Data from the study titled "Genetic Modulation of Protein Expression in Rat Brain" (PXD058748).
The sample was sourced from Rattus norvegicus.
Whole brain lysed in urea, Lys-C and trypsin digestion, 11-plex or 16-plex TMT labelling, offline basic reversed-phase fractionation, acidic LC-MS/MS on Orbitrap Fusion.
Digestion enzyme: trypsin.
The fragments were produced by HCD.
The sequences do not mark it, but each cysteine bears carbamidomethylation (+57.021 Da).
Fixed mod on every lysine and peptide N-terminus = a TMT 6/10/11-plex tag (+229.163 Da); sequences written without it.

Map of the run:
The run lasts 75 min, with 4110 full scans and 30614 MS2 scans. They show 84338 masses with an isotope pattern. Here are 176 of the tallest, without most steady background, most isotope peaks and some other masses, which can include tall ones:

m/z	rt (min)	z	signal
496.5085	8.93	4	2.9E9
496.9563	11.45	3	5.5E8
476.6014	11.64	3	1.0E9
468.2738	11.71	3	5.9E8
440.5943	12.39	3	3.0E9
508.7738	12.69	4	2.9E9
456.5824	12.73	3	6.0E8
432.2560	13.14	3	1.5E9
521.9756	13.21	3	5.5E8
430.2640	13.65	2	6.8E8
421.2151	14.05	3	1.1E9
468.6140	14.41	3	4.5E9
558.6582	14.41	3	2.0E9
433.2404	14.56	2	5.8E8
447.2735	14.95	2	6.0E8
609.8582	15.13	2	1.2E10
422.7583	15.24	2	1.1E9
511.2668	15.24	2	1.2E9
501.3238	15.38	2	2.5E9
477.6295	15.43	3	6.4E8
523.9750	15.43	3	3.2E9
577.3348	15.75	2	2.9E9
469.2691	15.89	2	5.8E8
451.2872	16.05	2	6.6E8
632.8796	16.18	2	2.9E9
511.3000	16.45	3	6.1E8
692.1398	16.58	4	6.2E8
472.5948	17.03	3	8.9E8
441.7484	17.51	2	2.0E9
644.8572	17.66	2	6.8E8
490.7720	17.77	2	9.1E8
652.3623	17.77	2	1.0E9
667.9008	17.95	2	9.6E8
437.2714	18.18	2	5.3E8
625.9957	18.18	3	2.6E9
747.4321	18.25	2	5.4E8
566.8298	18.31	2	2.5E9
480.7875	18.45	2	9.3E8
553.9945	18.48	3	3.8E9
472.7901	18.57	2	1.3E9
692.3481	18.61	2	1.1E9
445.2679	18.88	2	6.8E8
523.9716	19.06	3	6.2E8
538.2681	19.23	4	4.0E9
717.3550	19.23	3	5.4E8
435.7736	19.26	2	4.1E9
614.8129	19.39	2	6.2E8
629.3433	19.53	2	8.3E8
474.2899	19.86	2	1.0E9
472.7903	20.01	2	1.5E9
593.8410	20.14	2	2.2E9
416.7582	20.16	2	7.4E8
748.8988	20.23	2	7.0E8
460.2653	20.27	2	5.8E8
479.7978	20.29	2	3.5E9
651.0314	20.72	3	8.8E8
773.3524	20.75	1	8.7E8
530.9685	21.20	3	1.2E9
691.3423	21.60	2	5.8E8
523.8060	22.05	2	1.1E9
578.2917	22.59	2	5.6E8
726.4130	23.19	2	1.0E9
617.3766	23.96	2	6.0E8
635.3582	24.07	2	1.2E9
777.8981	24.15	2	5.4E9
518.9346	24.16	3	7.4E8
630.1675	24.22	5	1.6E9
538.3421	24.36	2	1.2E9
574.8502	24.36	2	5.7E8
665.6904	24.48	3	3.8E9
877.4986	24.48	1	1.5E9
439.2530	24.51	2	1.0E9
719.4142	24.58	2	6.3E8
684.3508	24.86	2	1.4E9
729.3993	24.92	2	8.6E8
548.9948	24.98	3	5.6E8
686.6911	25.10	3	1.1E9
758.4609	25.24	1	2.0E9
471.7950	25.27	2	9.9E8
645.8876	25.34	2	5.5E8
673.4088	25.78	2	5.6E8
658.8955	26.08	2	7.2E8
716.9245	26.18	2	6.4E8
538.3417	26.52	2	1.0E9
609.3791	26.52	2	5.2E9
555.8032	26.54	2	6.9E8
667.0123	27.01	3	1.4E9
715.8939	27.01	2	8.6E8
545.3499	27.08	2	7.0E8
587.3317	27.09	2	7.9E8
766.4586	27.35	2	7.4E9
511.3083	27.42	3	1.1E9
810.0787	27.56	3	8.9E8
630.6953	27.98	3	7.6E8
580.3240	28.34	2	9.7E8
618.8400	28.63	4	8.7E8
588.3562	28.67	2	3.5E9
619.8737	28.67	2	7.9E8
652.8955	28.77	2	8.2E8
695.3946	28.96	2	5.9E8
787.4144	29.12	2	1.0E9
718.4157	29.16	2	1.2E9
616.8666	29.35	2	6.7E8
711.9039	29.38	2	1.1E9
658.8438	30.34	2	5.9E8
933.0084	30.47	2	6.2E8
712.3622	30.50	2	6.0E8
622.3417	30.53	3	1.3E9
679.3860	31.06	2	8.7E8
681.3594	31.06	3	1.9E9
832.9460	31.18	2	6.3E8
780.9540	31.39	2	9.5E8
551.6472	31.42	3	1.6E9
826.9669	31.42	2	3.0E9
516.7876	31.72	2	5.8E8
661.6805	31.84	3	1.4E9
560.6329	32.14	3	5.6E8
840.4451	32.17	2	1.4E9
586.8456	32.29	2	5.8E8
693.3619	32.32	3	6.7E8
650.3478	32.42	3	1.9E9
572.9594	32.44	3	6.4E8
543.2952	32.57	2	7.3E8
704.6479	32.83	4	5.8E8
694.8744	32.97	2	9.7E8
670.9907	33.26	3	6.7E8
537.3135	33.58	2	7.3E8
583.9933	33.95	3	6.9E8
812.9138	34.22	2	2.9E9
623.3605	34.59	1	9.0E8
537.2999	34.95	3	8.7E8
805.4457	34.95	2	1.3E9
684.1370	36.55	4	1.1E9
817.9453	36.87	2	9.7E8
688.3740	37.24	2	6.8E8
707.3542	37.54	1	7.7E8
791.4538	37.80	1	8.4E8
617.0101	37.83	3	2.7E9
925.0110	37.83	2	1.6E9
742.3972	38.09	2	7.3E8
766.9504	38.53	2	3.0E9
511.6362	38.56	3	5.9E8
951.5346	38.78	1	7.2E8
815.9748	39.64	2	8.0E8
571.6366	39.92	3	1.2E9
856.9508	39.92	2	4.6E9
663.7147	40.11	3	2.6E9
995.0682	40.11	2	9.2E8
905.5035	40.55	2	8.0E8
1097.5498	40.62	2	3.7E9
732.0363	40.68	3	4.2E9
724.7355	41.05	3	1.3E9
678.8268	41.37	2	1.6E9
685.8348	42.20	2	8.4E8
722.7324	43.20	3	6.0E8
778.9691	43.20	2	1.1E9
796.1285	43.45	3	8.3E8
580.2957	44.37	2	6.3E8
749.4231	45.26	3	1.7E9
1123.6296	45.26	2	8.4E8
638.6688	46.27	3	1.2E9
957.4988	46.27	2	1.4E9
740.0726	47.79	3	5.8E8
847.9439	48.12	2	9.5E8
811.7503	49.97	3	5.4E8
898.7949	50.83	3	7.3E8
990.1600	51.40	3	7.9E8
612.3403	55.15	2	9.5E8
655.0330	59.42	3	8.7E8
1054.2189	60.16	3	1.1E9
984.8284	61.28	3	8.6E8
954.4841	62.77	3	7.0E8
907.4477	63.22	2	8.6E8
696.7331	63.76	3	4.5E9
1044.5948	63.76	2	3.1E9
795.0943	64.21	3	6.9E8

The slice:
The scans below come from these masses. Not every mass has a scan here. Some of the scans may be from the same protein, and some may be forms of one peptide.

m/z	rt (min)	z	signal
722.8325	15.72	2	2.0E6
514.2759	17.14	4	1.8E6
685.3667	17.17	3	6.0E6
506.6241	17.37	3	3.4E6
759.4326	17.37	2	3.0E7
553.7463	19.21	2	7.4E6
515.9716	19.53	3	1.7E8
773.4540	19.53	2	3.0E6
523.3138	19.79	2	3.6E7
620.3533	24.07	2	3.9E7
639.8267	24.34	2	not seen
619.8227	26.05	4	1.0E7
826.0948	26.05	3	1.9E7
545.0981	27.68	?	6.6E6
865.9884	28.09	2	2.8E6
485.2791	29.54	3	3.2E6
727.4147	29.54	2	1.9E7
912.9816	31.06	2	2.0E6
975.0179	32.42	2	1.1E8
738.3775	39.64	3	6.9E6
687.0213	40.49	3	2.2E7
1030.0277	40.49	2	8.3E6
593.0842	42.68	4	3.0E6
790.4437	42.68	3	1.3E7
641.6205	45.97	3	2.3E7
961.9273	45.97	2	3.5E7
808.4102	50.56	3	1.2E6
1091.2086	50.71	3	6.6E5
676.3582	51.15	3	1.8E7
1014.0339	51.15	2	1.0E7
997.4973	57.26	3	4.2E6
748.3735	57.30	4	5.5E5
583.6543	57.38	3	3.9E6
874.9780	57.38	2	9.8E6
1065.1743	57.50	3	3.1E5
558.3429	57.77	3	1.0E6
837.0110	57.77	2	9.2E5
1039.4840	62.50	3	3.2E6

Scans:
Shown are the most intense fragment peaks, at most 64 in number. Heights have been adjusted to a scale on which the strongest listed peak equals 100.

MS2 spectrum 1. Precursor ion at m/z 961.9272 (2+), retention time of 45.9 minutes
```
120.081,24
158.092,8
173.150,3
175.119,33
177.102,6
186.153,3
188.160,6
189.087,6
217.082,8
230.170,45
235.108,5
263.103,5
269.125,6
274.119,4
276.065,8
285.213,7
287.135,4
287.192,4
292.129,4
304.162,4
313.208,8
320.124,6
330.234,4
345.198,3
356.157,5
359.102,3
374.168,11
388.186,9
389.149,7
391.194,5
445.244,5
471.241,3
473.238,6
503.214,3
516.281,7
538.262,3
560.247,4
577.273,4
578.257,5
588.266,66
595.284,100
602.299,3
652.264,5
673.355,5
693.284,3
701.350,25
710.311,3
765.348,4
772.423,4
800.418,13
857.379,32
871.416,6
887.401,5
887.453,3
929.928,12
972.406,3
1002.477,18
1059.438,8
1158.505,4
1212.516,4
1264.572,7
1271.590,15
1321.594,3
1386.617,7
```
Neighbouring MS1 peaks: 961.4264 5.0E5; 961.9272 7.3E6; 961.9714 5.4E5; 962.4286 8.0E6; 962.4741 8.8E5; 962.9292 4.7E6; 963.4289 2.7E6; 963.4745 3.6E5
Call: M[+15.9949]CDLVSDFDGFSER
Certainty: 99%
Source protein: Adenylosuccinate synthetase isozyme 2 (Adss2, A6JGD7)
Interpreted peaks: 120.08 -> immonium F; 158.09 -> y1-NH3; 175.12 -> y1; 189.09 -> int(SE-CO); 217.08 -> int(SE); 230.17 -> intact tag; 235.11 -> int(FS); 263.10 -> int(DF); 274.12 -> int(GFS-H2O); 276.07 -> int(CD); 287.14 -> y2-NH3; 292.13 -> int(GFS); 304.16 -> y2; 320.12 -> int(FDG); 374.17 -> y3-NH3; 389.15 -> int(CDL); 391.19 -> y3; 473.24 -> b2-CH4SO; 538.26 -> y4; 577.27 -> y5-H2O; 578.26 -> y5-NH3; 588.27 -> b3-CH4SO; 595.28 -> y5; 652.26 -> b3; 693.28 -> y6-NH3; 701.35 -> b4-CH4SO; 710.31 -> y6; 765.35 -> b4; 800.42 -> b5-CH4SO; 857.38 -> y7; 887.45 -> b6-CH4SO; 929.93 -> precursor-CH4SO^2; 972.41 -> y8; 1002.48 -> b7-CH4SO; 1059.44 -> y9; 1158.51 -> y10; 1264.57 -> b9-CH4SO; 1271.59 -> y11; 1321.59 -> b10-CH4SO; 1386.62 -> y12

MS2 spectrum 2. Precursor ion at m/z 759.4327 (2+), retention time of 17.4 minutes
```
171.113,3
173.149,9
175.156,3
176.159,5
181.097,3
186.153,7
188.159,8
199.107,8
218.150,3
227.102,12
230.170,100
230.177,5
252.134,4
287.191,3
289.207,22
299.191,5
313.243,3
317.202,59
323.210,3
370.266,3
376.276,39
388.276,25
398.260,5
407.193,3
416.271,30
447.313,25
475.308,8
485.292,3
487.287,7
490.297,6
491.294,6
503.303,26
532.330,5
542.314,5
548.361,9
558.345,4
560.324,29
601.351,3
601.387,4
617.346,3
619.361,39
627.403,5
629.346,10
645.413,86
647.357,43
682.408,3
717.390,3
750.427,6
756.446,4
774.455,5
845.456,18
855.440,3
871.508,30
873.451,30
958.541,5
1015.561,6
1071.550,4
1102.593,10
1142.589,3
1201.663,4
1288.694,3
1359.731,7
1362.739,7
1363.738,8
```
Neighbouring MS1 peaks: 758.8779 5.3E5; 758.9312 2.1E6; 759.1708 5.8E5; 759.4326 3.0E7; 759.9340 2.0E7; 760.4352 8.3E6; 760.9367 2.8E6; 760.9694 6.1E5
Call: SVSGSPEPTAK
Certainty: 99%
Source protein: Serine and arginine repetitive matrix 1 (Srrm1, F7FND9)
Interpreted peaks: 171.11 -> int(PT-CO); 181.10 -> int(PT-H2O); 199.11 -> int(PT); 227.10 -> int(PE); 230.17 -> intact tag; 289.21 -> a1; 317.20 -> b1; 376.28 -> y1; 388.28 -> a2; 398.26 -> b2-H2O; 416.27 -> b2; 447.31 -> y2; 475.31 -> a3; 485.29 -> b3-H2O; 503.30 -> b3; 532.33 -> a4; 542.31 -> b4-H2O; 548.36 -> y3; 560.32 -> b4; 619.36 -> a5; 627.40 -> y4-H2O; 629.35 -> b5-H2O; 645.41 -> y4; 647.36 -> b5; 750.43 -> precursor-H2O^2; 756.45 -> y5-H2O; 774.46 -> y5; 845.46 -> a7; 855.44 -> b7-H2O; 871.51 -> y6; 873.45 -> b7; 958.54 -> y7; 1015.56 -> y8; 1071.55 -> b9; 1102.59 -> y9; 1142.59 -> b10; 1201.66 -> y10

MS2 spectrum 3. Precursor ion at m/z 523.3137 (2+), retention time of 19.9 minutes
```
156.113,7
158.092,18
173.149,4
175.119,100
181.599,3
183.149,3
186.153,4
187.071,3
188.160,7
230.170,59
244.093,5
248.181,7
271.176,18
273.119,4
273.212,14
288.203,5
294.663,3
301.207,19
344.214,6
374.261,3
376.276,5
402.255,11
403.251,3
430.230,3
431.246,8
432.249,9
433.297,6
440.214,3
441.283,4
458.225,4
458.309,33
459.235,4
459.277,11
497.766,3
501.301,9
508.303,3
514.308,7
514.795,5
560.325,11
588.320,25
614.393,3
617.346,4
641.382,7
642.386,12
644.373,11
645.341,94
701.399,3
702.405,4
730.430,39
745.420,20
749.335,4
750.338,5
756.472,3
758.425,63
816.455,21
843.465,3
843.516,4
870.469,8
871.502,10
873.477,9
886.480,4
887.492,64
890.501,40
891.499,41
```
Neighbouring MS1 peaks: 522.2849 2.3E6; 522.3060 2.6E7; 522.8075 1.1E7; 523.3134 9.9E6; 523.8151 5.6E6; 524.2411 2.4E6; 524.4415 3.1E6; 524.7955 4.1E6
Call: ATGEGLIR
Certainty: 99%
Source protein: Calsyntenin-3 (Clstn3, Q8R553)
Interpreted peaks: 158.09 -> y1-NH3; 175.12 -> y1; 187.07 -> int(GE); 230.17 -> intact tag; 244.09 -> int(GEG); 271.18 -> y2-NH3; 273.21 -> a1; 288.20 -> y2; 301.21 -> b1; 374.26 -> a2; 402.26 -> b2; 441.28 -> y4-NH3; 458.31 -> y4; 459.28 -> b3; 514.31 -> precursor-H2O^2; 514.80 -> precursor-NH3^2; 560.33 -> a4; 588.32 -> b4; 617.35 -> a5; 644.37 -> y6; 645.34 -> b5; 730.43 -> a6; 745.42 -> y7; 758.43 -> b6; 843.52 -> a7; 871.50 -> b7

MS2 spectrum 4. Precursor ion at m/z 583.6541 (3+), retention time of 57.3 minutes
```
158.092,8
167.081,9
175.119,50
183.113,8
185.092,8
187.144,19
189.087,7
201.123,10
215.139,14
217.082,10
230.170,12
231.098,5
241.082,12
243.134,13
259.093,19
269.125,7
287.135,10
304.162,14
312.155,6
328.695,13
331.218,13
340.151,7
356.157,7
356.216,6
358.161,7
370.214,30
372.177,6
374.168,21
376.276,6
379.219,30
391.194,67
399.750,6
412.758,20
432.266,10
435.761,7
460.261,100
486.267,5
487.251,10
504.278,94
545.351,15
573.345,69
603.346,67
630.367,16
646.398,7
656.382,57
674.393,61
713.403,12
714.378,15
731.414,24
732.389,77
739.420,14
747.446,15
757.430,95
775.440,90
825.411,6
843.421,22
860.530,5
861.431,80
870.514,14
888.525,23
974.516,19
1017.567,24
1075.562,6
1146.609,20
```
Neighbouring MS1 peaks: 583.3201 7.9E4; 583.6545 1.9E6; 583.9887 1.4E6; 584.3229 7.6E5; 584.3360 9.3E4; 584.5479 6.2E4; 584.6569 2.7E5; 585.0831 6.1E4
Call: TELTTLEEVLSER
Certainty: 99%
Source protein: Protein tweety homolog 1 (Ttyh1, P0C5X8)
Interpreted peaks: 158.09 -> y1-NH3; 175.12 -> y1; 183.11 -> int(LS-H2O); 187.14 -> int(LT-CO); 189.09 -> int(SE-CO); 201.12 -> int(LS); 215.14 -> int(LT); 217.08 -> int(SE); 230.17 -> intact tag; 231.10 -> int(EE-CO); 241.08 -> int(EE-H2O); 243.13 -> int(EL); 259.09 -> int(EE); 287.14 -> y2-NH3; 304.16 -> y2; 331.22 -> b1; 340.15 -> int(EEV-H2O); 358.16 -> int(EEV); 372.18 -> int(LEE); 374.17 -> y3-NH3; 391.19 -> y3; 432.27 -> a2; 460.26 -> b2; 486.27 -> y4-H2O; 487.25 -> y4-NH3; 504.28 -> y4; 545.35 -> a3; 573.35 -> b3; 603.35 -> y5; 646.40 -> a4; 656.38 -> b4-H2O; 674.39 -> b4; 714.38 -> y6-H2O; 732.39 -> y6; 747.45 -> a5; 757.43 -> b5-H2O; 775.44 -> b5; 843.42 -> y7-H2O; 860.53 -> a6; 861.43 -> y7; 870.51 -> b6-H2O; 888.53 -> b6; 974.52 -> y8; 1017.57 -> b7; 1075.56 -> y9; 1146.61 -> b8

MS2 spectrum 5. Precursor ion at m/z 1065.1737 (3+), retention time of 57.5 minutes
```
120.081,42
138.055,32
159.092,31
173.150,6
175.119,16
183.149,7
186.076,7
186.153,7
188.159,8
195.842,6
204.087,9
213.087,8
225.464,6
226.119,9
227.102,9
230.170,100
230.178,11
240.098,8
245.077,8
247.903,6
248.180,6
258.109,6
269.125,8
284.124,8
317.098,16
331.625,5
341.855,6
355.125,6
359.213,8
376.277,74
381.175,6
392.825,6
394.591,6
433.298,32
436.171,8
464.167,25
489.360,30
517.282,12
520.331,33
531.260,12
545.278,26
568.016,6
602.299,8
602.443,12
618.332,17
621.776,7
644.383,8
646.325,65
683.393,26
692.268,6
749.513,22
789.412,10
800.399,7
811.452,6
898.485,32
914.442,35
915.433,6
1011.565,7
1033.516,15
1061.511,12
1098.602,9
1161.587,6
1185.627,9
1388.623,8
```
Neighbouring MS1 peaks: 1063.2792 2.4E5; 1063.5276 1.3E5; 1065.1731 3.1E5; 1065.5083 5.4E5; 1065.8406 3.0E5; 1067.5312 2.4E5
Call: EGETPGNFM[+15.9949]EDEQWLSSISQYSGK
Certainty: 99%
Source protein: SPARC/osteonectin, cwcv and kazal like domains proteoglycan 2 (Spock2, A0ABK0M3A9)
Interpreted peaks: 120.08 -> immonium F; 159.09 -> immonium W; 230.17 -> intact tag; 240.10 -> int(EQ-H2O); 245.08 -> int(ED); 258.11 -> int(EQ); 269.13 -> int(PGN); 359.21 -> b1; 376.28 -> y1; 433.30 -> y2; 517.28 -> a3; 520.33 -> y3; 545.28 -> b3; 618.33 -> a4; 646.33 -> b4; 683.39 -> y4; 692.27 -> int(PGNFM[+15.9949]E); 800.40 -> b6; 811.45 -> y5; 898.49 -> y6; 914.44 -> b7; 1011.57 -> y7; 1033.52 -> a8; 1061.51 -> b8; 1098.60 -> y8; 1185.63 -> y9; 1388.62 -> b11-CH4SO

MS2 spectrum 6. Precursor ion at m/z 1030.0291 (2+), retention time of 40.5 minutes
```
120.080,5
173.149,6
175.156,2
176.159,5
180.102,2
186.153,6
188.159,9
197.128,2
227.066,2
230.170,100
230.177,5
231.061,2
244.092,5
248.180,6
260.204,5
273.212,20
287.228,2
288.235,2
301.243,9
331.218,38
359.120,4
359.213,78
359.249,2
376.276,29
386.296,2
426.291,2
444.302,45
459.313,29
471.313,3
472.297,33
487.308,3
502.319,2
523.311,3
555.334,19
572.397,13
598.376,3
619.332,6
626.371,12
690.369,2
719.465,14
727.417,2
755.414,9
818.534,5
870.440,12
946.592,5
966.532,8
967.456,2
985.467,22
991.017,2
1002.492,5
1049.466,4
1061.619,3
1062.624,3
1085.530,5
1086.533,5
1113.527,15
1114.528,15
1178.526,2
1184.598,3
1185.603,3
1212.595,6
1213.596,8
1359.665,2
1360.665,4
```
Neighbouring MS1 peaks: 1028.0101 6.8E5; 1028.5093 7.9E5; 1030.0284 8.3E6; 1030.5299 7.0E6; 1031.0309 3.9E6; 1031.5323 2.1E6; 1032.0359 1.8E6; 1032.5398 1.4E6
Call: EIM[+15.9949]AEDDQVFLM[+15.9949]K
Certainty: 99%
Source protein: Cytoplasmic dynein 1 light intermediate chain 1 (Dync1li1, Q9QXU8)
Interpreted peaks: 120.08 -> immonium F; 230.17 -> intact tag; 331.22 -> a1; 359.12 -> int(DDQ); 359.21 -> b1; 359.25 -> y1-NH3; 376.28 -> y1; 444.30 -> a2; 459.31 -> y2-CH4SO; 472.30 -> b2; 523.31 -> y2; 555.33 -> b3-CH4SO; 572.40 -> y3-CH4SO; 619.33 -> b3; 626.37 -> b4-CH4SO; 690.37 -> b4; 719.47 -> y4-CH4SO; 755.41 -> b5-CH4SO; 818.53 -> y5-CH4SO; 870.44 -> b6-CH4SO; 946.59 -> y6-CH4SO; 985.47 -> b7-CH4SO; 1049.47 -> b7; 1061.62 -> y7-CH4SO; 1062.62 -> y7-CH4SO iso1; 1113.53 -> b8-CH4SO; 1114.53 -> b8-CH4SO iso1; 1212.60 -> b9-CH4SO; 1213.60 -> b9-CH4SO iso1; 1359.67 -> b10-CH4SO

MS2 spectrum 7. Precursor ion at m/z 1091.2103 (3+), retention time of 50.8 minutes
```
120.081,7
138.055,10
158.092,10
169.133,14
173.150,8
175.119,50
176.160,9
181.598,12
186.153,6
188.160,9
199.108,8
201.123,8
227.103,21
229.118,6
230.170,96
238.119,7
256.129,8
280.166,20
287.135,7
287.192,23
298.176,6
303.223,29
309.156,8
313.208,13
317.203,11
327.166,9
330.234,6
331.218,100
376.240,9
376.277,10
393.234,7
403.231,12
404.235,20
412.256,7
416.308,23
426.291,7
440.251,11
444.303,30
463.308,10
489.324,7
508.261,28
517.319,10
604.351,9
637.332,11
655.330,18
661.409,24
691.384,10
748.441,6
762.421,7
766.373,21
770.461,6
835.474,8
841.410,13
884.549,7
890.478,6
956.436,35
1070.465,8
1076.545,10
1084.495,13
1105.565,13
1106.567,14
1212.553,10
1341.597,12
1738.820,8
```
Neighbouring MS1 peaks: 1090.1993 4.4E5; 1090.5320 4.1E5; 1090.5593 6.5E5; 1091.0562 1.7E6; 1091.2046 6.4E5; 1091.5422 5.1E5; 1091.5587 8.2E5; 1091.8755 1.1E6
Call: YDFWDQQEPVTVAPEVDTSSSPTSK
Certainty: 99%
Source protein: Kinesin family member 13B (Kif13b, A0ABK0LK29)
Interpreted peaks: 120.08 -> immonium F; 230.17 -> intact tag; 280.17 -> int(PVT-H2O); 298.18 -> int(PVT); 376.28 -> y1; 393.23 -> b1; 463.31 -> y2; 508.26 -> b2; 655.33 -> b3; 661.41 -> y4; 748.44 -> y5; 835.47 -> y6; 841.41 -> b4; 956.44 -> b5; 1084.50 -> b6; 1212.55 -> b7; 1341.60 -> b8

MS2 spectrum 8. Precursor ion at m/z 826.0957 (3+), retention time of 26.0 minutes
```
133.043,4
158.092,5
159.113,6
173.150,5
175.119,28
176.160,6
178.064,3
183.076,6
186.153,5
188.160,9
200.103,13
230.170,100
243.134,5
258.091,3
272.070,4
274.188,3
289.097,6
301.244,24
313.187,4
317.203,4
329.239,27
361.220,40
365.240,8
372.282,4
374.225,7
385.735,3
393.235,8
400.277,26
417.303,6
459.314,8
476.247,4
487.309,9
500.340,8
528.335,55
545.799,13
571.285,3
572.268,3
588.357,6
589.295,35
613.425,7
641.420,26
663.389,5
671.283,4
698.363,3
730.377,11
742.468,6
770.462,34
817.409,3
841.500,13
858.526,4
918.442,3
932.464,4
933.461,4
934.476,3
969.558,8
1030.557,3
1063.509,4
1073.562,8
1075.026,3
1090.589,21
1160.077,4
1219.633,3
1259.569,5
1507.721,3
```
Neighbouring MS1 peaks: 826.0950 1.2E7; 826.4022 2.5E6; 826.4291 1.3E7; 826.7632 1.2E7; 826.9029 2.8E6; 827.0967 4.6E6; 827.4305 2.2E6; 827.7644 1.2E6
Call: VAQLEAQCQEPCKDSVR
Certainty: 99%
Source protein: Fibrinogen gamma chain (Fgg, P02680)
Interpreted peaks: 133.04 -> immonium C(cam); 158.09 -> y1-NH3; 175.12 -> y1; 200.10 -> int(AQ); 230.17 -> intact tag; 243.13 -> int(LE); 258.09 -> int(PC); 274.19 -> y2; 289.10 -> int(QC); 301.24 -> a1; 313.19 -> int(AQL); 329.24 -> b1; 361.22 -> y3; 372.28 -> a2; 400.28 -> b2; 476.25 -> y4; 500.34 -> a3; 528.34 -> b3; 545.80 -> y7^2; 613.43 -> a4; 641.42 -> b4; 730.38 -> int(PCKD); 742.47 -> a5; 770.46 -> b5; 817.41 -> int(PCKDS); 841.50 -> b6; 918.44 -> y13^2; 969.56 -> b7; 1073.56 -> y7-NH3; 1090.59 -> y7; 1219.63 -> y8; 1507.72 -> y10

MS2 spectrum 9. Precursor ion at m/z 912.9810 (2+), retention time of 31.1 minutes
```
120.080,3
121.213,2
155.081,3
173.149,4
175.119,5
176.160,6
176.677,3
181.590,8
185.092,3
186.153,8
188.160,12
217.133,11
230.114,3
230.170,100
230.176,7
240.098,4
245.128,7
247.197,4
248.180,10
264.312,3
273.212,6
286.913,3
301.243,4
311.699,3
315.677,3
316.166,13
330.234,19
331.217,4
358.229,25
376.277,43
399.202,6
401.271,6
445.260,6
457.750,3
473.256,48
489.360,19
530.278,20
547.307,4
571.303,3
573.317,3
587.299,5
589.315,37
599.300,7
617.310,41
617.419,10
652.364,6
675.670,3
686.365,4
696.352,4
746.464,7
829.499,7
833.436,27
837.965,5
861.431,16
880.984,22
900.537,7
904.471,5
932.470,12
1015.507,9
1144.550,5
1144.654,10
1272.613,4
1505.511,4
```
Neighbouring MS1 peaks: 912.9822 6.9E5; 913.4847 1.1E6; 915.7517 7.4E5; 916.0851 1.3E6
Call: QDGSPFAM[+15.9949]EQIK
Certainty: 99%
Source protein: 3-hydroxyisobutyryl-CoA hydrolase, mitochondrial (Hibch, Q5XIE6)
Interpreted peaks: 120.08 -> immonium F; 185.09 -> int(SP); 217.13 -> int(PF-CO); 230.17 -> intact tag; 245.13 -> int(PF); 316.17 -> int(PFA); 330.23 -> a1; 358.23 -> b1; 376.28 -> y1; 445.26 -> a2; 473.26 -> b2; 489.36 -> y2; 530.28 -> b3; 589.32 -> a4; 599.30 -> b4-H2O; 617.31 -> b4; 617.42 -> y3; 696.35 -> b5-H2O; 746.46 -> y4; 829.50 -> y5-CH4SO; 833.44 -> a6; 861.43 -> b6; 880.98 -> precursor-CH4SO^2; 900.54 -> y6-CH4SO; 904.47 -> precursor-NH3^2; 932.47 -> b7; 1015.51 -> b8-CH4SO; 1144.55 -> b9-CH4SO; 1144.65 -> y8-CH4SO; 1272.61 -> b10-CH4SO

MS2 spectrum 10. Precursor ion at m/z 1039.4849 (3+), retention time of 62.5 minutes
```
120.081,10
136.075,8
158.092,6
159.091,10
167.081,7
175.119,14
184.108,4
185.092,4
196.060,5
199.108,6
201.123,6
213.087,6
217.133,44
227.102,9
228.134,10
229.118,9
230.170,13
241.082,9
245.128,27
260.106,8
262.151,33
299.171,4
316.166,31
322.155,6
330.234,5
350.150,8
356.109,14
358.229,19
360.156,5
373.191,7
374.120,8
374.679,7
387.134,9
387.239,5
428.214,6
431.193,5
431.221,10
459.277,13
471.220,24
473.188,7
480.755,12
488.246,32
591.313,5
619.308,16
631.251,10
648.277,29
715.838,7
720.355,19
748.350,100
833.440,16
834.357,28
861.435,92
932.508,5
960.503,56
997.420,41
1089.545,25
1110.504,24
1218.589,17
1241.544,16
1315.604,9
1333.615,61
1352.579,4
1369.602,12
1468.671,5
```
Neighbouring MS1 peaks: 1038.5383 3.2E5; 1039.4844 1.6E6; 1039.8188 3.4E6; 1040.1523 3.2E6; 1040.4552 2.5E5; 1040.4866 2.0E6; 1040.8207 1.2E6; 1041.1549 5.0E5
Call: QTCEIVEEDPFAVQMIYWCPESR
Certainty: 99%
Source protein: Syntaxin binding protein 5L (Stxbp5l, D3ZU84)
Interpreted peaks: 120.08 -> immonium F; 136.08 -> immonium Y; 158.09 -> y1-NH3; 159.09 -> immonium W; 175.12 -> y1; 185.09 -> int(DP-CO); 199.11 -> int(PE-CO); 201.12 -> int(VE-CO); 213.09 -> int(DP); 217.13 -> int(PF-CO); 227.10 -> int(PE); 228.13 -> int(VQ); 229.12 -> int(VE); 230.17 -> intact tag; 245.13 -> int(PF); 260.11 -> int(QM); 262.15 -> y2; 299.17 -> int(AVQ); 316.17 -> int(PFA); 322.16 -> int(YW-CO); 330.23 -> a1; 350.15 -> int(YW); 356.11 -> int(EED-H2O); 358.23 -> b1; 360.16 -> int(DPF); 373.19 -> int(QMI); 374.12 -> int(EED); 387.13 -> int(CPE); 431.19 -> int(DPFA); 459.28 -> b2; 471.22 -> y4-NH3; 473.19 -> int(VEED); 488.25 -> y4; 591.31 -> a3; 619.31 -> b3; 631.25 -> y5-NH3; 648.28 -> y5; 720.36 -> a4; 748.35 -> b4; 833.44 -> a5; 834.36 -> y6; 861.44 -> b5; 932.51 -> a6; 960.50 -> b6; 997.42 -> y7; 1089.55 -> b7; 1110.50 -> y8; 1218.59 -> b8; 1241.54 -> y9; 1315.60 -> b9-H2O; 1333.62 -> b9; 1352.58 -> y10-NH3; 1369.60 -> y10; 1468.67 -> y11

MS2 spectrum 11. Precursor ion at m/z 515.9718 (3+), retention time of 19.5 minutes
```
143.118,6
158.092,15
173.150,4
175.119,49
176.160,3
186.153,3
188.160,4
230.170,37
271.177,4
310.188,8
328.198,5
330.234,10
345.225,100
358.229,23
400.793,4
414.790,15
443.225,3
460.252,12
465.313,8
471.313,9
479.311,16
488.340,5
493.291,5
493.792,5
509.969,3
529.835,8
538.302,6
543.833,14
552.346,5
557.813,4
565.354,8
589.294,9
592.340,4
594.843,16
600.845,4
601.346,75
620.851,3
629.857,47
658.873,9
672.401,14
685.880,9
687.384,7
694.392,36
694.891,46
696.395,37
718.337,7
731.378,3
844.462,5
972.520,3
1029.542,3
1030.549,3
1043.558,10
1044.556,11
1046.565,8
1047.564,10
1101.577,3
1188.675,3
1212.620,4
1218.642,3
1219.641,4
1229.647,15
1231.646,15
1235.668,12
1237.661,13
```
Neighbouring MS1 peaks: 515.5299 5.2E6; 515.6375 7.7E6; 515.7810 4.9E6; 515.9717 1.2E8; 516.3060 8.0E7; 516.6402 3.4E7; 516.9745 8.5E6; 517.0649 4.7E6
Call: QLKEEDGLR
Certainty: 99%
Source protein: Vesicle-associated membrane protein-associated protein B (Vapb, Q9Z269)
Interpreted peaks: 158.09 -> y1-NH3; 175.12 -> y1; 230.17 -> intact tag; 271.18 -> y2-NH3; 328.20 -> y3-NH3; 330.23 -> a1; 345.23 -> y3; 358.23 -> b1; 414.79 -> b3^2; 443.23 -> y4-NH3; 460.25 -> y4; 471.31 -> b2; 479.31 -> b4^2; 509.97 -> precursor-H2O^3; 538.30 -> y7^2; 543.83 -> b5^2; 589.29 -> y5; 592.34 -> b6-H2O^2; 594.84 -> y8^2; 601.35 -> b6^2; 620.85 -> b7-H2O^2; 629.86 -> b7^2; 718.34 -> y6; 731.38 -> int(KEED); 1188.68 -> y8

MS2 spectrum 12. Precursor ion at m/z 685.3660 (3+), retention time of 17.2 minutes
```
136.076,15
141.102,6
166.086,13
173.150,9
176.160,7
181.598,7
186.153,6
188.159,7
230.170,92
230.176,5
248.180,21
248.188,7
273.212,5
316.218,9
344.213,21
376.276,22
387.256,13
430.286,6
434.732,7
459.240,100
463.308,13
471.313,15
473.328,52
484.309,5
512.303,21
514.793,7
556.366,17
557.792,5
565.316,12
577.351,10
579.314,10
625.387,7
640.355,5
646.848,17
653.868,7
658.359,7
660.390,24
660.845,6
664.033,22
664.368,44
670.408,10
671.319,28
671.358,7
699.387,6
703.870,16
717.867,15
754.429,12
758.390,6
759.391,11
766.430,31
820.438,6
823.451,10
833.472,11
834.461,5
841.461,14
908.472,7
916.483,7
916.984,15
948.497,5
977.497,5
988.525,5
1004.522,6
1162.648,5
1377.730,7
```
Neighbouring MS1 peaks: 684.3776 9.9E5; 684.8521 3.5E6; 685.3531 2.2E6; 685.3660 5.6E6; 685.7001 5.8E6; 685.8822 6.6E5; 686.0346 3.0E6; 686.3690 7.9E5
Call: NDPDKEYNM[+15.9949]PK
Certainty: 99%
Source protein: Exocyst complex component 7 (Exoc7, O54922)
Interpreted peaks: 136.08 -> immonium Y; 230.17 -> intact tag; 316.22 -> a1; 344.21 -> b1; 376.28 -> y1; 459.24 -> b2; 473.33 -> y2; 514.79 -> b5^2; 556.37 -> y3-CH4SO; 579.31 -> b6^2; 660.85 -> b7^2; 664.03 -> precursor-CH4SO^3; 664.37 -> precursor-CH4SO^3 iso1; 670.41 -> y4-CH4SO; 671.32 -> b4; 699.39 -> int(PDKE); 717.87 -> b8^2; 833.47 -> y5-CH4SO

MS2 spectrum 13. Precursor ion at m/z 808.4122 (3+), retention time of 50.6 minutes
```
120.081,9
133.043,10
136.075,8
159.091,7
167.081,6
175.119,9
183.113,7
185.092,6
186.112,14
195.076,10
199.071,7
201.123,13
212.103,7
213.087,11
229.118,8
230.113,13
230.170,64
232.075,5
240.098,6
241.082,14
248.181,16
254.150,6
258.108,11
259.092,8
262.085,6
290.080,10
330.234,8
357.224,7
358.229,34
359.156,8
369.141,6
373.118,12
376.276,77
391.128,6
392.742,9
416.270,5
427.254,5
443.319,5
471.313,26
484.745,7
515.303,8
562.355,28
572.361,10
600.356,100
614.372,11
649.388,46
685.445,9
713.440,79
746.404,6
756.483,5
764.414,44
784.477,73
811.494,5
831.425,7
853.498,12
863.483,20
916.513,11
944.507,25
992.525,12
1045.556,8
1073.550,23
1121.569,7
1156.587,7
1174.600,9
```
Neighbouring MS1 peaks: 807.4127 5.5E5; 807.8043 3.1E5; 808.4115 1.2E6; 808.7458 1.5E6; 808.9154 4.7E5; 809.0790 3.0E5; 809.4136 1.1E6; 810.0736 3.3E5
Call: QLELACETQEEVDSWK
Certainty: 99%
Source protein: Dynamin-1 (Dnm1, P21575)
Interpreted peaks: 133.04 -> immonium C(cam); 159.09 -> immonium W; 201.12 -> int(EV-CO); 212.10 -> int(TQ-H2O); 229.12 -> int(EV); 230.11 -> int(TQ); 230.17 -> intact tag; 232.08 -> int(AC); 240.10 -> int(QE-H2O); 241.08 -> int(EE-H2O); 258.11 -> int(QE); 259.09 -> int(EE); 262.09 -> int(CE-CO); 290.08 -> int(CE); 330.23 -> a1; 358.23 -> b1; 359.16 -> int(ETQ); 373.12 -> int(CET-H2O); 376.28 -> y1; 391.13 -> int(CET); 427.25 -> int(LELA); 443.32 -> a2; 471.31 -> b2; 562.36 -> y2; 572.36 -> a3; 600.36 -> b3; 649.39 -> y3; 685.45 -> a4; 713.44 -> b4; 746.40 -> y4-H2O; 756.48 -> a5; 764.41 -> y4; 784.48 -> b5; 863.48 -> y5; 916.51 -> a6; 944.51 -> b6; 992.53 -> y6; 1045.56 -> a7; 1073.55 -> b7; 1121.57 -> y7; 1156.59 -> b8-H2O; 1174.60 -> b8

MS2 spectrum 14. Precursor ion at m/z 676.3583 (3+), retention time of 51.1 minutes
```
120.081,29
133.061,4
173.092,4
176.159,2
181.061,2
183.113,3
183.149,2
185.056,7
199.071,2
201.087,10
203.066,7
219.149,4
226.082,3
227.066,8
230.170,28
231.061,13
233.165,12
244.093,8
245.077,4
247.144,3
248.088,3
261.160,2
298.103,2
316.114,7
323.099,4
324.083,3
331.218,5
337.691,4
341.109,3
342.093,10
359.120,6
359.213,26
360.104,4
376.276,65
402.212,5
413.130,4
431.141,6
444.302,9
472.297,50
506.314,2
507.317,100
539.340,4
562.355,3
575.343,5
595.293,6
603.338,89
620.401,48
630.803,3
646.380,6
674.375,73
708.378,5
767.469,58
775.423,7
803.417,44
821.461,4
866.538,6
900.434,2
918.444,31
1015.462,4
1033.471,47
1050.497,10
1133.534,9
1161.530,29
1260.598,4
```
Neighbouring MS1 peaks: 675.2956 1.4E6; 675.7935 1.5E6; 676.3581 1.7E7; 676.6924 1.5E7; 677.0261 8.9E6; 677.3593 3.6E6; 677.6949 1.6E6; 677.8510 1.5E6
Compared with scan 6, this peptide measures about 31.99 Da lighter. Shared peaks include that scan's b1, b2 and y1.
Call: EIMAEDDQVFLMK
Certainty: 99%
Source protein: Cytoplasmic dynein 1 light intermediate chain 1 (Dync1li1, Q9QXU8)
Interpreted peaks: 120.08 -> immonium F; 173.09 -> int(AE-CO); 201.09 -> int(AE); 203.07 -> int(DD-CO); 219.15 -> int(VF-CO); 227.07 -> int(ED-H2O); 230.17 -> intact tag; 231.06 -> int(DD); 233.17 -> int(FL-CO); 244.09 -> int(DQ); 245.08 -> int(ED); 247.14 -> int(VF); 261.16 -> int(FL); 298.10 -> int(AED-H2O); 316.11 -> int(AED); 331.22 -> a1; 342.09 -> int(EDD-H2O); 359.12 -> int(DDQ); 359.21 -> b1; 360.10 -> int(EDD); 376.28 -> y1; 431.14 -> int(AEDD); 444.30 -> a2; 472.30 -> b2; 507.32 -> y2; 575.34 -> a3; 603.34 -> b3; 620.40 -> y3; 646.38 -> a4; 674.38 -> b4; 767.47 -> y4; 775.42 -> a5; 803.42 -> b5; 866.54 -> y5; 900.43 -> b6-H2O; 918.44 -> b6; 1015.46 -> b7-H2O; 1033.47 -> b7; 1133.53 -> a8; 1161.53 -> b8; 1260.60 -> b9

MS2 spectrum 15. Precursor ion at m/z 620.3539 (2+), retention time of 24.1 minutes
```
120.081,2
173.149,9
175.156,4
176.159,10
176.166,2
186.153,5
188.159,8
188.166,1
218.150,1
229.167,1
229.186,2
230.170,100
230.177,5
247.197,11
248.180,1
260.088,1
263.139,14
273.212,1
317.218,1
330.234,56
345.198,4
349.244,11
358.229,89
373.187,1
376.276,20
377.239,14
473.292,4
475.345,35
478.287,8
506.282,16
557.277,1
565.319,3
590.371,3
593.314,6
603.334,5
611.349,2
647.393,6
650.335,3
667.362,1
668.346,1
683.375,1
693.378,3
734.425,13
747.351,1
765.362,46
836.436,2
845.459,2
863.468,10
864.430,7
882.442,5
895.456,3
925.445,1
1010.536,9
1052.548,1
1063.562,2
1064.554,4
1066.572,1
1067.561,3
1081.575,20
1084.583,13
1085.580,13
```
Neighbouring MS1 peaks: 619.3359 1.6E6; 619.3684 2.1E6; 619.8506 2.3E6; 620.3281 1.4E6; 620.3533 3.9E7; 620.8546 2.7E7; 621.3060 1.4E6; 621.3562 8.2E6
Call: FESGDVK
Certainty: 99%
Source protein: COMM domain containing 4 (Commd4, A0A8I5ZSV2)
Interpreted peaks: 120.08 -> immonium F; 230.17 -> intact tag; 260.09 -> int(SGD); 349.24 -> a1; 376.28 -> y1; 377.24 -> b1; 475.35 -> y2; 478.29 -> a2; 506.28 -> b2; 565.32 -> a3; 590.37 -> y3; 593.31 -> b3; 611.35 -> precursor-H2O^2; 647.39 -> y4; 650.34 -> b4; 734.43 -> y5; 747.35 -> b5-H2O; 765.36 -> b5; 836.44 -> a6; 845.46 -> y6-H2O; 863.47 -> y6; 864.43 -> b6

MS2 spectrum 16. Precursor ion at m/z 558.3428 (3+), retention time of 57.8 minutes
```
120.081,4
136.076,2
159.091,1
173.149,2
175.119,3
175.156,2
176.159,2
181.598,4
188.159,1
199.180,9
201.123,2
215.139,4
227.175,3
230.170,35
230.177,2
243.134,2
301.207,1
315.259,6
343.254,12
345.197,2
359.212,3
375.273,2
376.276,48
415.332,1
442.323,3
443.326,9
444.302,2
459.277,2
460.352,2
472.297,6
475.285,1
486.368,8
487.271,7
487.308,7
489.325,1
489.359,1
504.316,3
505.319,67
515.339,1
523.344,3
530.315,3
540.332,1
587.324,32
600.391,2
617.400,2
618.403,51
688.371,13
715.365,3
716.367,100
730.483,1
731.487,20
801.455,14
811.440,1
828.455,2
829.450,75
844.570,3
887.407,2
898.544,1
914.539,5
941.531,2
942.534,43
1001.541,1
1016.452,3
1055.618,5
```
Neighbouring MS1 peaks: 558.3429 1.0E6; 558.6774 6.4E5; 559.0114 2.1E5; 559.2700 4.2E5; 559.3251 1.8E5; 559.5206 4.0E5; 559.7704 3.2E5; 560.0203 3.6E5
Call: LEDEILLLEK
Certainty: 99%
Source protein: Melanoma inhibitory activity protein 2 (Mia2, A0A8I5ZSK4)
Interpreted peaks: 199.18 -> int(IL-CO); 215.14 -> int(EI-CO); 227.18 -> int(IL); 230.17 -> intact tag; 243.13 -> int(EI); 315.26 -> a1; 343.25 -> b1; 376.28 -> y1; 444.30 -> a2; 472.30 -> b2; 487.31 -> y2-H2O; 505.32 -> y2; 587.32 -> b3; 600.39 -> y3-H2O; 618.40 -> y3; 688.37 -> a4; 716.37 -> b4; 731.49 -> y4; 801.46 -> a5; 811.44 -> b5-H2O; 829.45 -> b5; 844.57 -> y5; 914.54 -> a6; 942.53 -> b6; 1055.62 -> b7

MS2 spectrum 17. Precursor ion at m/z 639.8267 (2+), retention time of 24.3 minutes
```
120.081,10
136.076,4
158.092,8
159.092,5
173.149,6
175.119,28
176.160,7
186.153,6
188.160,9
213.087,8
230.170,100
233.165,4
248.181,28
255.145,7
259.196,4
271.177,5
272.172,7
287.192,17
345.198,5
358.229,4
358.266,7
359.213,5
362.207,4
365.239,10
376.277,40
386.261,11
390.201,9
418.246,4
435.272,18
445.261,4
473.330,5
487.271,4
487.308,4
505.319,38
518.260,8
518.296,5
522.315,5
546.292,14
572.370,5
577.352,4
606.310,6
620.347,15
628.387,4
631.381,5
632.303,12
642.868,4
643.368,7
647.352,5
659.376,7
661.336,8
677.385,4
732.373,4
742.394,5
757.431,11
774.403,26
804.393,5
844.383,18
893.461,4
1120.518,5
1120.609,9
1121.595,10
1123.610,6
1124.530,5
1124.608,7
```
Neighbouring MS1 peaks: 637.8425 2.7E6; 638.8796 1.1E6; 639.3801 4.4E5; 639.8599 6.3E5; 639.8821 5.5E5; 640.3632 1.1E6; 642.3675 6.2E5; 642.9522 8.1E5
Call: CQNPDFLR
Certainty: 95%
Source protein: Slit homolog 1 protein (Slit1, O88279)
Interpreted peaks: 120.08 -> immonium F; 158.09 -> y1-NH3; 175.12 -> y1; 230.17 -> intact tag; 271.18 -> y2-NH3; 362.21 -> a1; 390.20 -> b1; 418.25 -> y3-NH3; 435.27 -> y3; 518.26 -> b2; 632.30 -> b3; 647.35 -> y5; 844.38 -> b5

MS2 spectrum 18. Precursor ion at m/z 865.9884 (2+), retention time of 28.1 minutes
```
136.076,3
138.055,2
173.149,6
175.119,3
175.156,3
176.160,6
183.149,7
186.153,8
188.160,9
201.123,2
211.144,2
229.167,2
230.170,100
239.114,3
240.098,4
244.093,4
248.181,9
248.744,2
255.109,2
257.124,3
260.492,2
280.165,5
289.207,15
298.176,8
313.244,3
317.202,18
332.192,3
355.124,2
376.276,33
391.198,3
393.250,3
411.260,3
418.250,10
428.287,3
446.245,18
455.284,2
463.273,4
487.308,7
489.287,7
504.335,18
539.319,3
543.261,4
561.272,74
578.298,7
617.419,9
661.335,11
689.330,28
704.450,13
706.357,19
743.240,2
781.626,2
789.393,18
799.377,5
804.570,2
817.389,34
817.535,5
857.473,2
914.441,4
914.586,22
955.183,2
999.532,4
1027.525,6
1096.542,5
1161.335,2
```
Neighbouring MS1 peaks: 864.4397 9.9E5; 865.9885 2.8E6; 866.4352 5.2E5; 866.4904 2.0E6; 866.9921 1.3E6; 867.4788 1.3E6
Call: SEDQQPLSLQK
Certainty: 99%
Source protein: Kinase suppressor of ras 2 (Ksr2, M0RBD3)
Interpreted peaks: 183.15 -> int(PL-CO); 201.12 -> int(LS); 211.14 -> int(PL); 230.17 -> intact tag; 244.09 -> int(DQ); 257.12 -> int(QQ); 280.17 -> int(PLS-H2O); 289.21 -> a1; 298.18 -> int(PLS); 317.20 -> b1; 376.28 -> y1; 411.26 -> int(PLSL); 418.25 -> a2; 446.25 -> b2; 487.31 -> y2-NH3; 504.34 -> y2; 539.32 -> int(PLSLQ); 543.26 -> b3-H2O; 561.27 -> b3; 617.42 -> y3; 661.34 -> a4; 689.33 -> b4; 704.45 -> y4; 789.39 -> a5; 799.38 -> b5-H2O; 817.39 -> b5; 817.54 -> y5; 857.47 -> precursor-NH3^2; 914.44 -> b6; 914.59 -> y6; 999.53 -> a7; 1027.53 -> b7; 1096.54 -> b8-H2O

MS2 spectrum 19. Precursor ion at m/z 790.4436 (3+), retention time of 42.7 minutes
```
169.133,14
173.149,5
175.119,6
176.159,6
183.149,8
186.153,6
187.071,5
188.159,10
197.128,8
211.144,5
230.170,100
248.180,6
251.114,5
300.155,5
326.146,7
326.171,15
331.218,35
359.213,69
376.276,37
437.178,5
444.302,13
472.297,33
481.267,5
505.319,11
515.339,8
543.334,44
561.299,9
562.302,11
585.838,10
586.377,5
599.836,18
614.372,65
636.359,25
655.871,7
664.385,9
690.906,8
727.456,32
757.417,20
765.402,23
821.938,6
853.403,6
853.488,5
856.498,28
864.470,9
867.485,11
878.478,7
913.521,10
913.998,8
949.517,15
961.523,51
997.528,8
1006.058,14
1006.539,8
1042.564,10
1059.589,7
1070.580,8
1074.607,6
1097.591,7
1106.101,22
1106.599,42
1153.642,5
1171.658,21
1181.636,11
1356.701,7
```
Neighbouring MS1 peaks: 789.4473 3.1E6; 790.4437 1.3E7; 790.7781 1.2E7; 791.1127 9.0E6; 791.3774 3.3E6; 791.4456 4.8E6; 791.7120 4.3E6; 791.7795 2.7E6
Call: EIAALEGERPLPVEMEK
Certainty: 99%
Source protein: Hepatoma-derived growth factor (Hdgf, Q8VHK7)
Interpreted peaks: 169.13 -> int(PV-CO); 183.15 -> int(PL-CO); 187.07 -> int(EG); 197.13 -> int(PV); 211.14 -> int(PL); 230.17 -> intact tag; 300.16 -> int(LEG); 326.17 -> int(PVE); 331.22 -> a1; 359.21 -> b1; 376.28 -> y1; 444.30 -> a2; 472.30 -> b2; 481.27 -> y6^2; 505.32 -> y2; 515.34 -> a3; 543.33 -> b3; 586.38 -> a4; 599.84 -> b9^2; 614.37 -> b4; 636.36 -> y3; 655.87 -> y9-NH3^2; 664.39 -> y9^2; 727.46 -> b5; 757.42 -> y11^2; 765.40 -> y4; 821.94 -> y12^2; 856.50 -> b6; 864.47 -> y5; 867.49 -> b14^2; 878.48 -> y13^2; 913.52 -> b7; 914.00 -> y14^2; 949.52 -> y15^2; 961.52 -> y6; 997.53 -> b16^2; 1006.06 -> y16^2; 1042.56 -> b8; 1074.61 -> y7; 1153.64 -> y8-H2O; 1171.66 -> y8; 1181.64 -> b9-NH3

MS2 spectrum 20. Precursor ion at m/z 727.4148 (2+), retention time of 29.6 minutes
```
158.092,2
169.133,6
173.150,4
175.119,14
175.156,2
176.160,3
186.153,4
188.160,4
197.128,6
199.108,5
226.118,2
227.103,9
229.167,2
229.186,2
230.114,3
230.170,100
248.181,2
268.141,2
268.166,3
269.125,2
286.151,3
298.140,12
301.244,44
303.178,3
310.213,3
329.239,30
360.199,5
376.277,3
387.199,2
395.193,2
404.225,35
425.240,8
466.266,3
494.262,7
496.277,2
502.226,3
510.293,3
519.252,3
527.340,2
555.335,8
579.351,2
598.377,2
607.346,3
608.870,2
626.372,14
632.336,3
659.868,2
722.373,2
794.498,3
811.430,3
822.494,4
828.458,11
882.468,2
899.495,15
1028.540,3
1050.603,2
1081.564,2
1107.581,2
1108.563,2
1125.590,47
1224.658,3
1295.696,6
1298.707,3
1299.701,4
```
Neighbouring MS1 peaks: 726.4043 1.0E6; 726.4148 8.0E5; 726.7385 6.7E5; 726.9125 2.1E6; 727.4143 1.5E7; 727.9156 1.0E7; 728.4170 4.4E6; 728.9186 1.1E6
Call: VPEAPVIDTQR
Certainty: 99%
Source protein: Tripartite motif-containing protein 46 (Trim46, A0A0G2JXN2)
Interpreted peaks: 158.09 -> y1-NH3; 169.13 -> int(PV-CO); 175.12 -> y1; 197.13 -> int(PV); 199.11 -> int(PE-CO); 227.10 -> int(PE); 230.11 -> int(TQ); 230.17 -> intact tag; 268.17 -> int(APV); 286.15 -> y2-NH3; 298.14 -> int(PEA); 301.24 -> a1; 303.18 -> y2; 310.21 -> int(PVI); 329.24 -> b1; 387.20 -> y3-NH3; 395.19 -> int(PEAP); 404.23 -> y3; 425.24 -> int(PVID); 494.26 -> int(PEAPV); 502.23 -> y4-NH3; 519.25 -> y4; 527.34 -> a3; 555.34 -> b3; 598.38 -> a4; 607.35 -> int(PEAPVI); 626.37 -> b4; 632.34 -> y5; 794.50 -> a6; 811.43 -> y7-NH3; 822.49 -> b6; 828.46 -> y7; 882.47 -> y8-NH3; 899.50 -> y8; 1028.54 -> y9; 1050.60 -> b8; 1107.58 -> y10-H2O; 1108.56 -> y10-NH3; 1125.59 -> y10

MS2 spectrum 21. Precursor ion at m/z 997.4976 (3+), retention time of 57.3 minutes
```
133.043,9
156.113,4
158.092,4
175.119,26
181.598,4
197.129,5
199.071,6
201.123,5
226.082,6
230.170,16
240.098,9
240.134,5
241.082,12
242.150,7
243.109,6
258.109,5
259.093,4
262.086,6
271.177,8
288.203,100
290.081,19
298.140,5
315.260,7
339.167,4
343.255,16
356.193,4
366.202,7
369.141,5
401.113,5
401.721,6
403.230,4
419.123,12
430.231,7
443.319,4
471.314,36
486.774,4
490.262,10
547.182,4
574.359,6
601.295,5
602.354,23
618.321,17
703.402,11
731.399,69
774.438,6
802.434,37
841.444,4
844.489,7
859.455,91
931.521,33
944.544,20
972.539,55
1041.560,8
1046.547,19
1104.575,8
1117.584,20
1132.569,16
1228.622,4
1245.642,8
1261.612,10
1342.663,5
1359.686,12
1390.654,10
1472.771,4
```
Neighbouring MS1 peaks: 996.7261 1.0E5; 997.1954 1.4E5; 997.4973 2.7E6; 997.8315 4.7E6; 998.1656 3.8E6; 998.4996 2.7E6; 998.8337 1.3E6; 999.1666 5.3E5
Call: LQMEAGLCEEQLNQADSLLQSDIR
Certainty: 99%
Source protein: a variant or close relative of Plectin (Plec, P30427)
Interpreted peaks: 133.04 -> immonium C(cam); 158.09 -> y1-NH3; 175.12 -> y1; 201.12 -> int(SL); 230.17 -> intact tag; 240.10 -> int(EQ-H2O); 241.08 -> int(EE-H2O); 242.15 -> int(QL); 243.11 -> int(NQ); 258.11 -> int(EQ); 259.09 -> int(EE); 262.09 -> int(CE-CO); 271.18 -> y2-NH3; 288.20 -> y2; 290.08 -> int(CE); 315.26 -> a1; 343.26 -> b1; 356.19 -> int(QLN); 366.20 -> y6^2; 401.11 -> int(CEE-H2O); 403.23 -> y3; 419.12 -> int(CEE); 443.32 -> a2; 471.31 -> b2; 490.26 -> y4; 547.18 -> int(CEEQ); 574.36 -> a3; 601.30 -> y5-NH3; 602.35 -> b3; 618.32 -> y5; 703.40 -> a4; 731.40 -> b4; 774.44 -> a5; 802.43 -> b5; 841.44 -> b6-H2O; 844.49 -> y7; 859.46 -> b6; 931.52 -> y8; 944.54 -> a7; 972.54 -> b7; 1046.55 -> y9; 1104.58 -> a8; 1117.58 -> y10; 1132.57 -> b8; 1228.62 -> y11-NH3; 1245.64 -> y11; 1261.61 -> b9; 1342.66 -> y12-NH3; 1359.69 -> y12; 1390.65 -> b10; 1472.77 -> y13

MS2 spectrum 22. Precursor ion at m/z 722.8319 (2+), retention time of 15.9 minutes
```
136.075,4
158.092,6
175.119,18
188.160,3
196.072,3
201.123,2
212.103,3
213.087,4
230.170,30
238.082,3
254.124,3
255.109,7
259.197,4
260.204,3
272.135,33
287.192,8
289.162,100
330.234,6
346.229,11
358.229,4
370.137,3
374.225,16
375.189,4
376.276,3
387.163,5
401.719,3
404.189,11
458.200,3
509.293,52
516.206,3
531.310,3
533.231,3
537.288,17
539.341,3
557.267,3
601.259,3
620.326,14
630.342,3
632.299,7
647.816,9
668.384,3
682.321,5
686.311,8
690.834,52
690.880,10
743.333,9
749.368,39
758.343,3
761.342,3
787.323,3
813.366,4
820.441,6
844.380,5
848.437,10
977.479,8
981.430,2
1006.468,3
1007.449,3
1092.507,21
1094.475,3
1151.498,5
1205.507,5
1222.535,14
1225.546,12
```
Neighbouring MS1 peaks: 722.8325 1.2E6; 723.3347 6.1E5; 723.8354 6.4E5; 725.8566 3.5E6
Call: GSYM[+15.9949]EVEDNR
Certainty: 99%
Source protein: Aquaporin-4 (Aqp4, P47863)
Interpreted peaks: 136.08 -> immonium Y; 158.09 -> y1-NH3; 175.12 -> y1; 230.17 -> intact tag; 259.20 -> a1; 272.14 -> y2-NH3; 287.19 -> b1; 289.16 -> y2; 346.23 -> a2; 374.23 -> b2; 387.16 -> y3-NH3; 404.19 -> y3; 509.29 -> a3; 516.21 -> y4-NH3; 533.23 -> y4; 537.29 -> b3; 620.33 -> b4-CH4SO; 632.30 -> y5; 690.83 -> precursor-CH4SO^2; 743.33 -> y6-H2O; 749.37 -> b5-CH4SO; 761.34 -> y6; 813.37 -> b5; 844.38 -> y7-CH4SO; 848.44 -> b6-CH4SO; 977.48 -> b7-CH4SO; 1007.45 -> y8-CH4SO; 1092.51 -> b8-CH4SO; 1094.48 -> y9-CH4SO

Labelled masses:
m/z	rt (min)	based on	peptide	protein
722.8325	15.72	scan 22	GSYM[+15.9949]EVEDNR	Aqp4
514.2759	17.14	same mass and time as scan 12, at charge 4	NDPDKEYNM[+15.9949]PK	Exoc7
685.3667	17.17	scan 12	NDPDKEYNM[+15.9949]PK	Exoc7
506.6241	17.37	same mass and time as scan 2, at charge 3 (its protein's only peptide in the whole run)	SVSGSPEPTAK	Srrm1 (rests on one peptide)
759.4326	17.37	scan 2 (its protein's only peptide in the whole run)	SVSGSPEPTAK	Srrm1 (rests on one peptide)
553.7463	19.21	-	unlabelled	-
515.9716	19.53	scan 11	QLKEEDGLR	Vapb
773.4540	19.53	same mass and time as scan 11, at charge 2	QLKEEDGLR	Vapb
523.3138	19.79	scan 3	ATGEGLIR	Clstn3
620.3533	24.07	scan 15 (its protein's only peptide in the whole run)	FESGDVK	Commd4 (rests on one peptide)
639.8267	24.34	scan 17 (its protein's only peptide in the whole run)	CQNPDFLR	Slit1 (rests on one peptide)
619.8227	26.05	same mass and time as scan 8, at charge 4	VAQLEAQCQEPCKDSVR	Fgg
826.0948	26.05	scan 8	VAQLEAQCQEPCKDSVR	Fgg
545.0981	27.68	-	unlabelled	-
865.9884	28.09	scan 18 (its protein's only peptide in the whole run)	SEDQQPLSLQK	Ksr2 (rests on one peptide)
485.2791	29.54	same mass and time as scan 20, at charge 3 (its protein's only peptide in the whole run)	VPEAPVIDTQR	Trim46 (rests on one peptide)
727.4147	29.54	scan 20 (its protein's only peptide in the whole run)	VPEAPVIDTQR	Trim46 (rests on one peptide)
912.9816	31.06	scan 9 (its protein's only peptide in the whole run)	QDGSPFAM[+15.9949]EQIK	Hibch (rests on one peptide)
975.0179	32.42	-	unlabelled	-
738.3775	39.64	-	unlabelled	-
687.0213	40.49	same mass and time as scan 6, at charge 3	EIM[+15.9949]AEDDQVFLM[+15.9949]K	Dync1li1
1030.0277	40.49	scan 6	EIM[+15.9949]AEDDQVFLM[+15.9949]K	Dync1li1
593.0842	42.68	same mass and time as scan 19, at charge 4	EIAALEGERPLPVEMEK	Hdgf
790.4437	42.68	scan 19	EIAALEGERPLPVEMEK	Hdgf
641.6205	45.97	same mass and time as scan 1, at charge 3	M[+15.9949]CDLVSDFDGFSER	Adss2
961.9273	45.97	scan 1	M[+15.9949]CDLVSDFDGFSER	Adss2
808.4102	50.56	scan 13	QLELACETQEEVDSWK	Dnm1
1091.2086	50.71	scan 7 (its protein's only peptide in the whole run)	YDFWDQQEPVTVAPEVDTSSSPTSK	Kif13b (rests on one peptide)
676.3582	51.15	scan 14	EIMAEDDQVFLMK	Dync1li1
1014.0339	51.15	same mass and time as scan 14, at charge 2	EIMAEDDQVFLMK	Dync1li1
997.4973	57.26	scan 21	LQMEAGLCEEQLNQADSLLQSDIR	a variant or close relative of Plec
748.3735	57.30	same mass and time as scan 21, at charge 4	LQMEAGLCEEQLNQADSLLQSDIR	a variant or close relative of Plec
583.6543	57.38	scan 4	TELTTLEEVLSER	Ttyh1
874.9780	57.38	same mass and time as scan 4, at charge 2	TELTTLEEVLSER	Ttyh1
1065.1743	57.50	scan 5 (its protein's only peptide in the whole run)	EGETPGNFM[+15.9949]EDEQWLSSISQYSGK	Spock2 (rests on one peptide)
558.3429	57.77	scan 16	LEDEILLLEK	Mia2
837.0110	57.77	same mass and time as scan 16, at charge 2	LEDEILLLEK	Mia2
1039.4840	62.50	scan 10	QTCEIVEEDPFAVQMIYWCPESR	Stxbp5l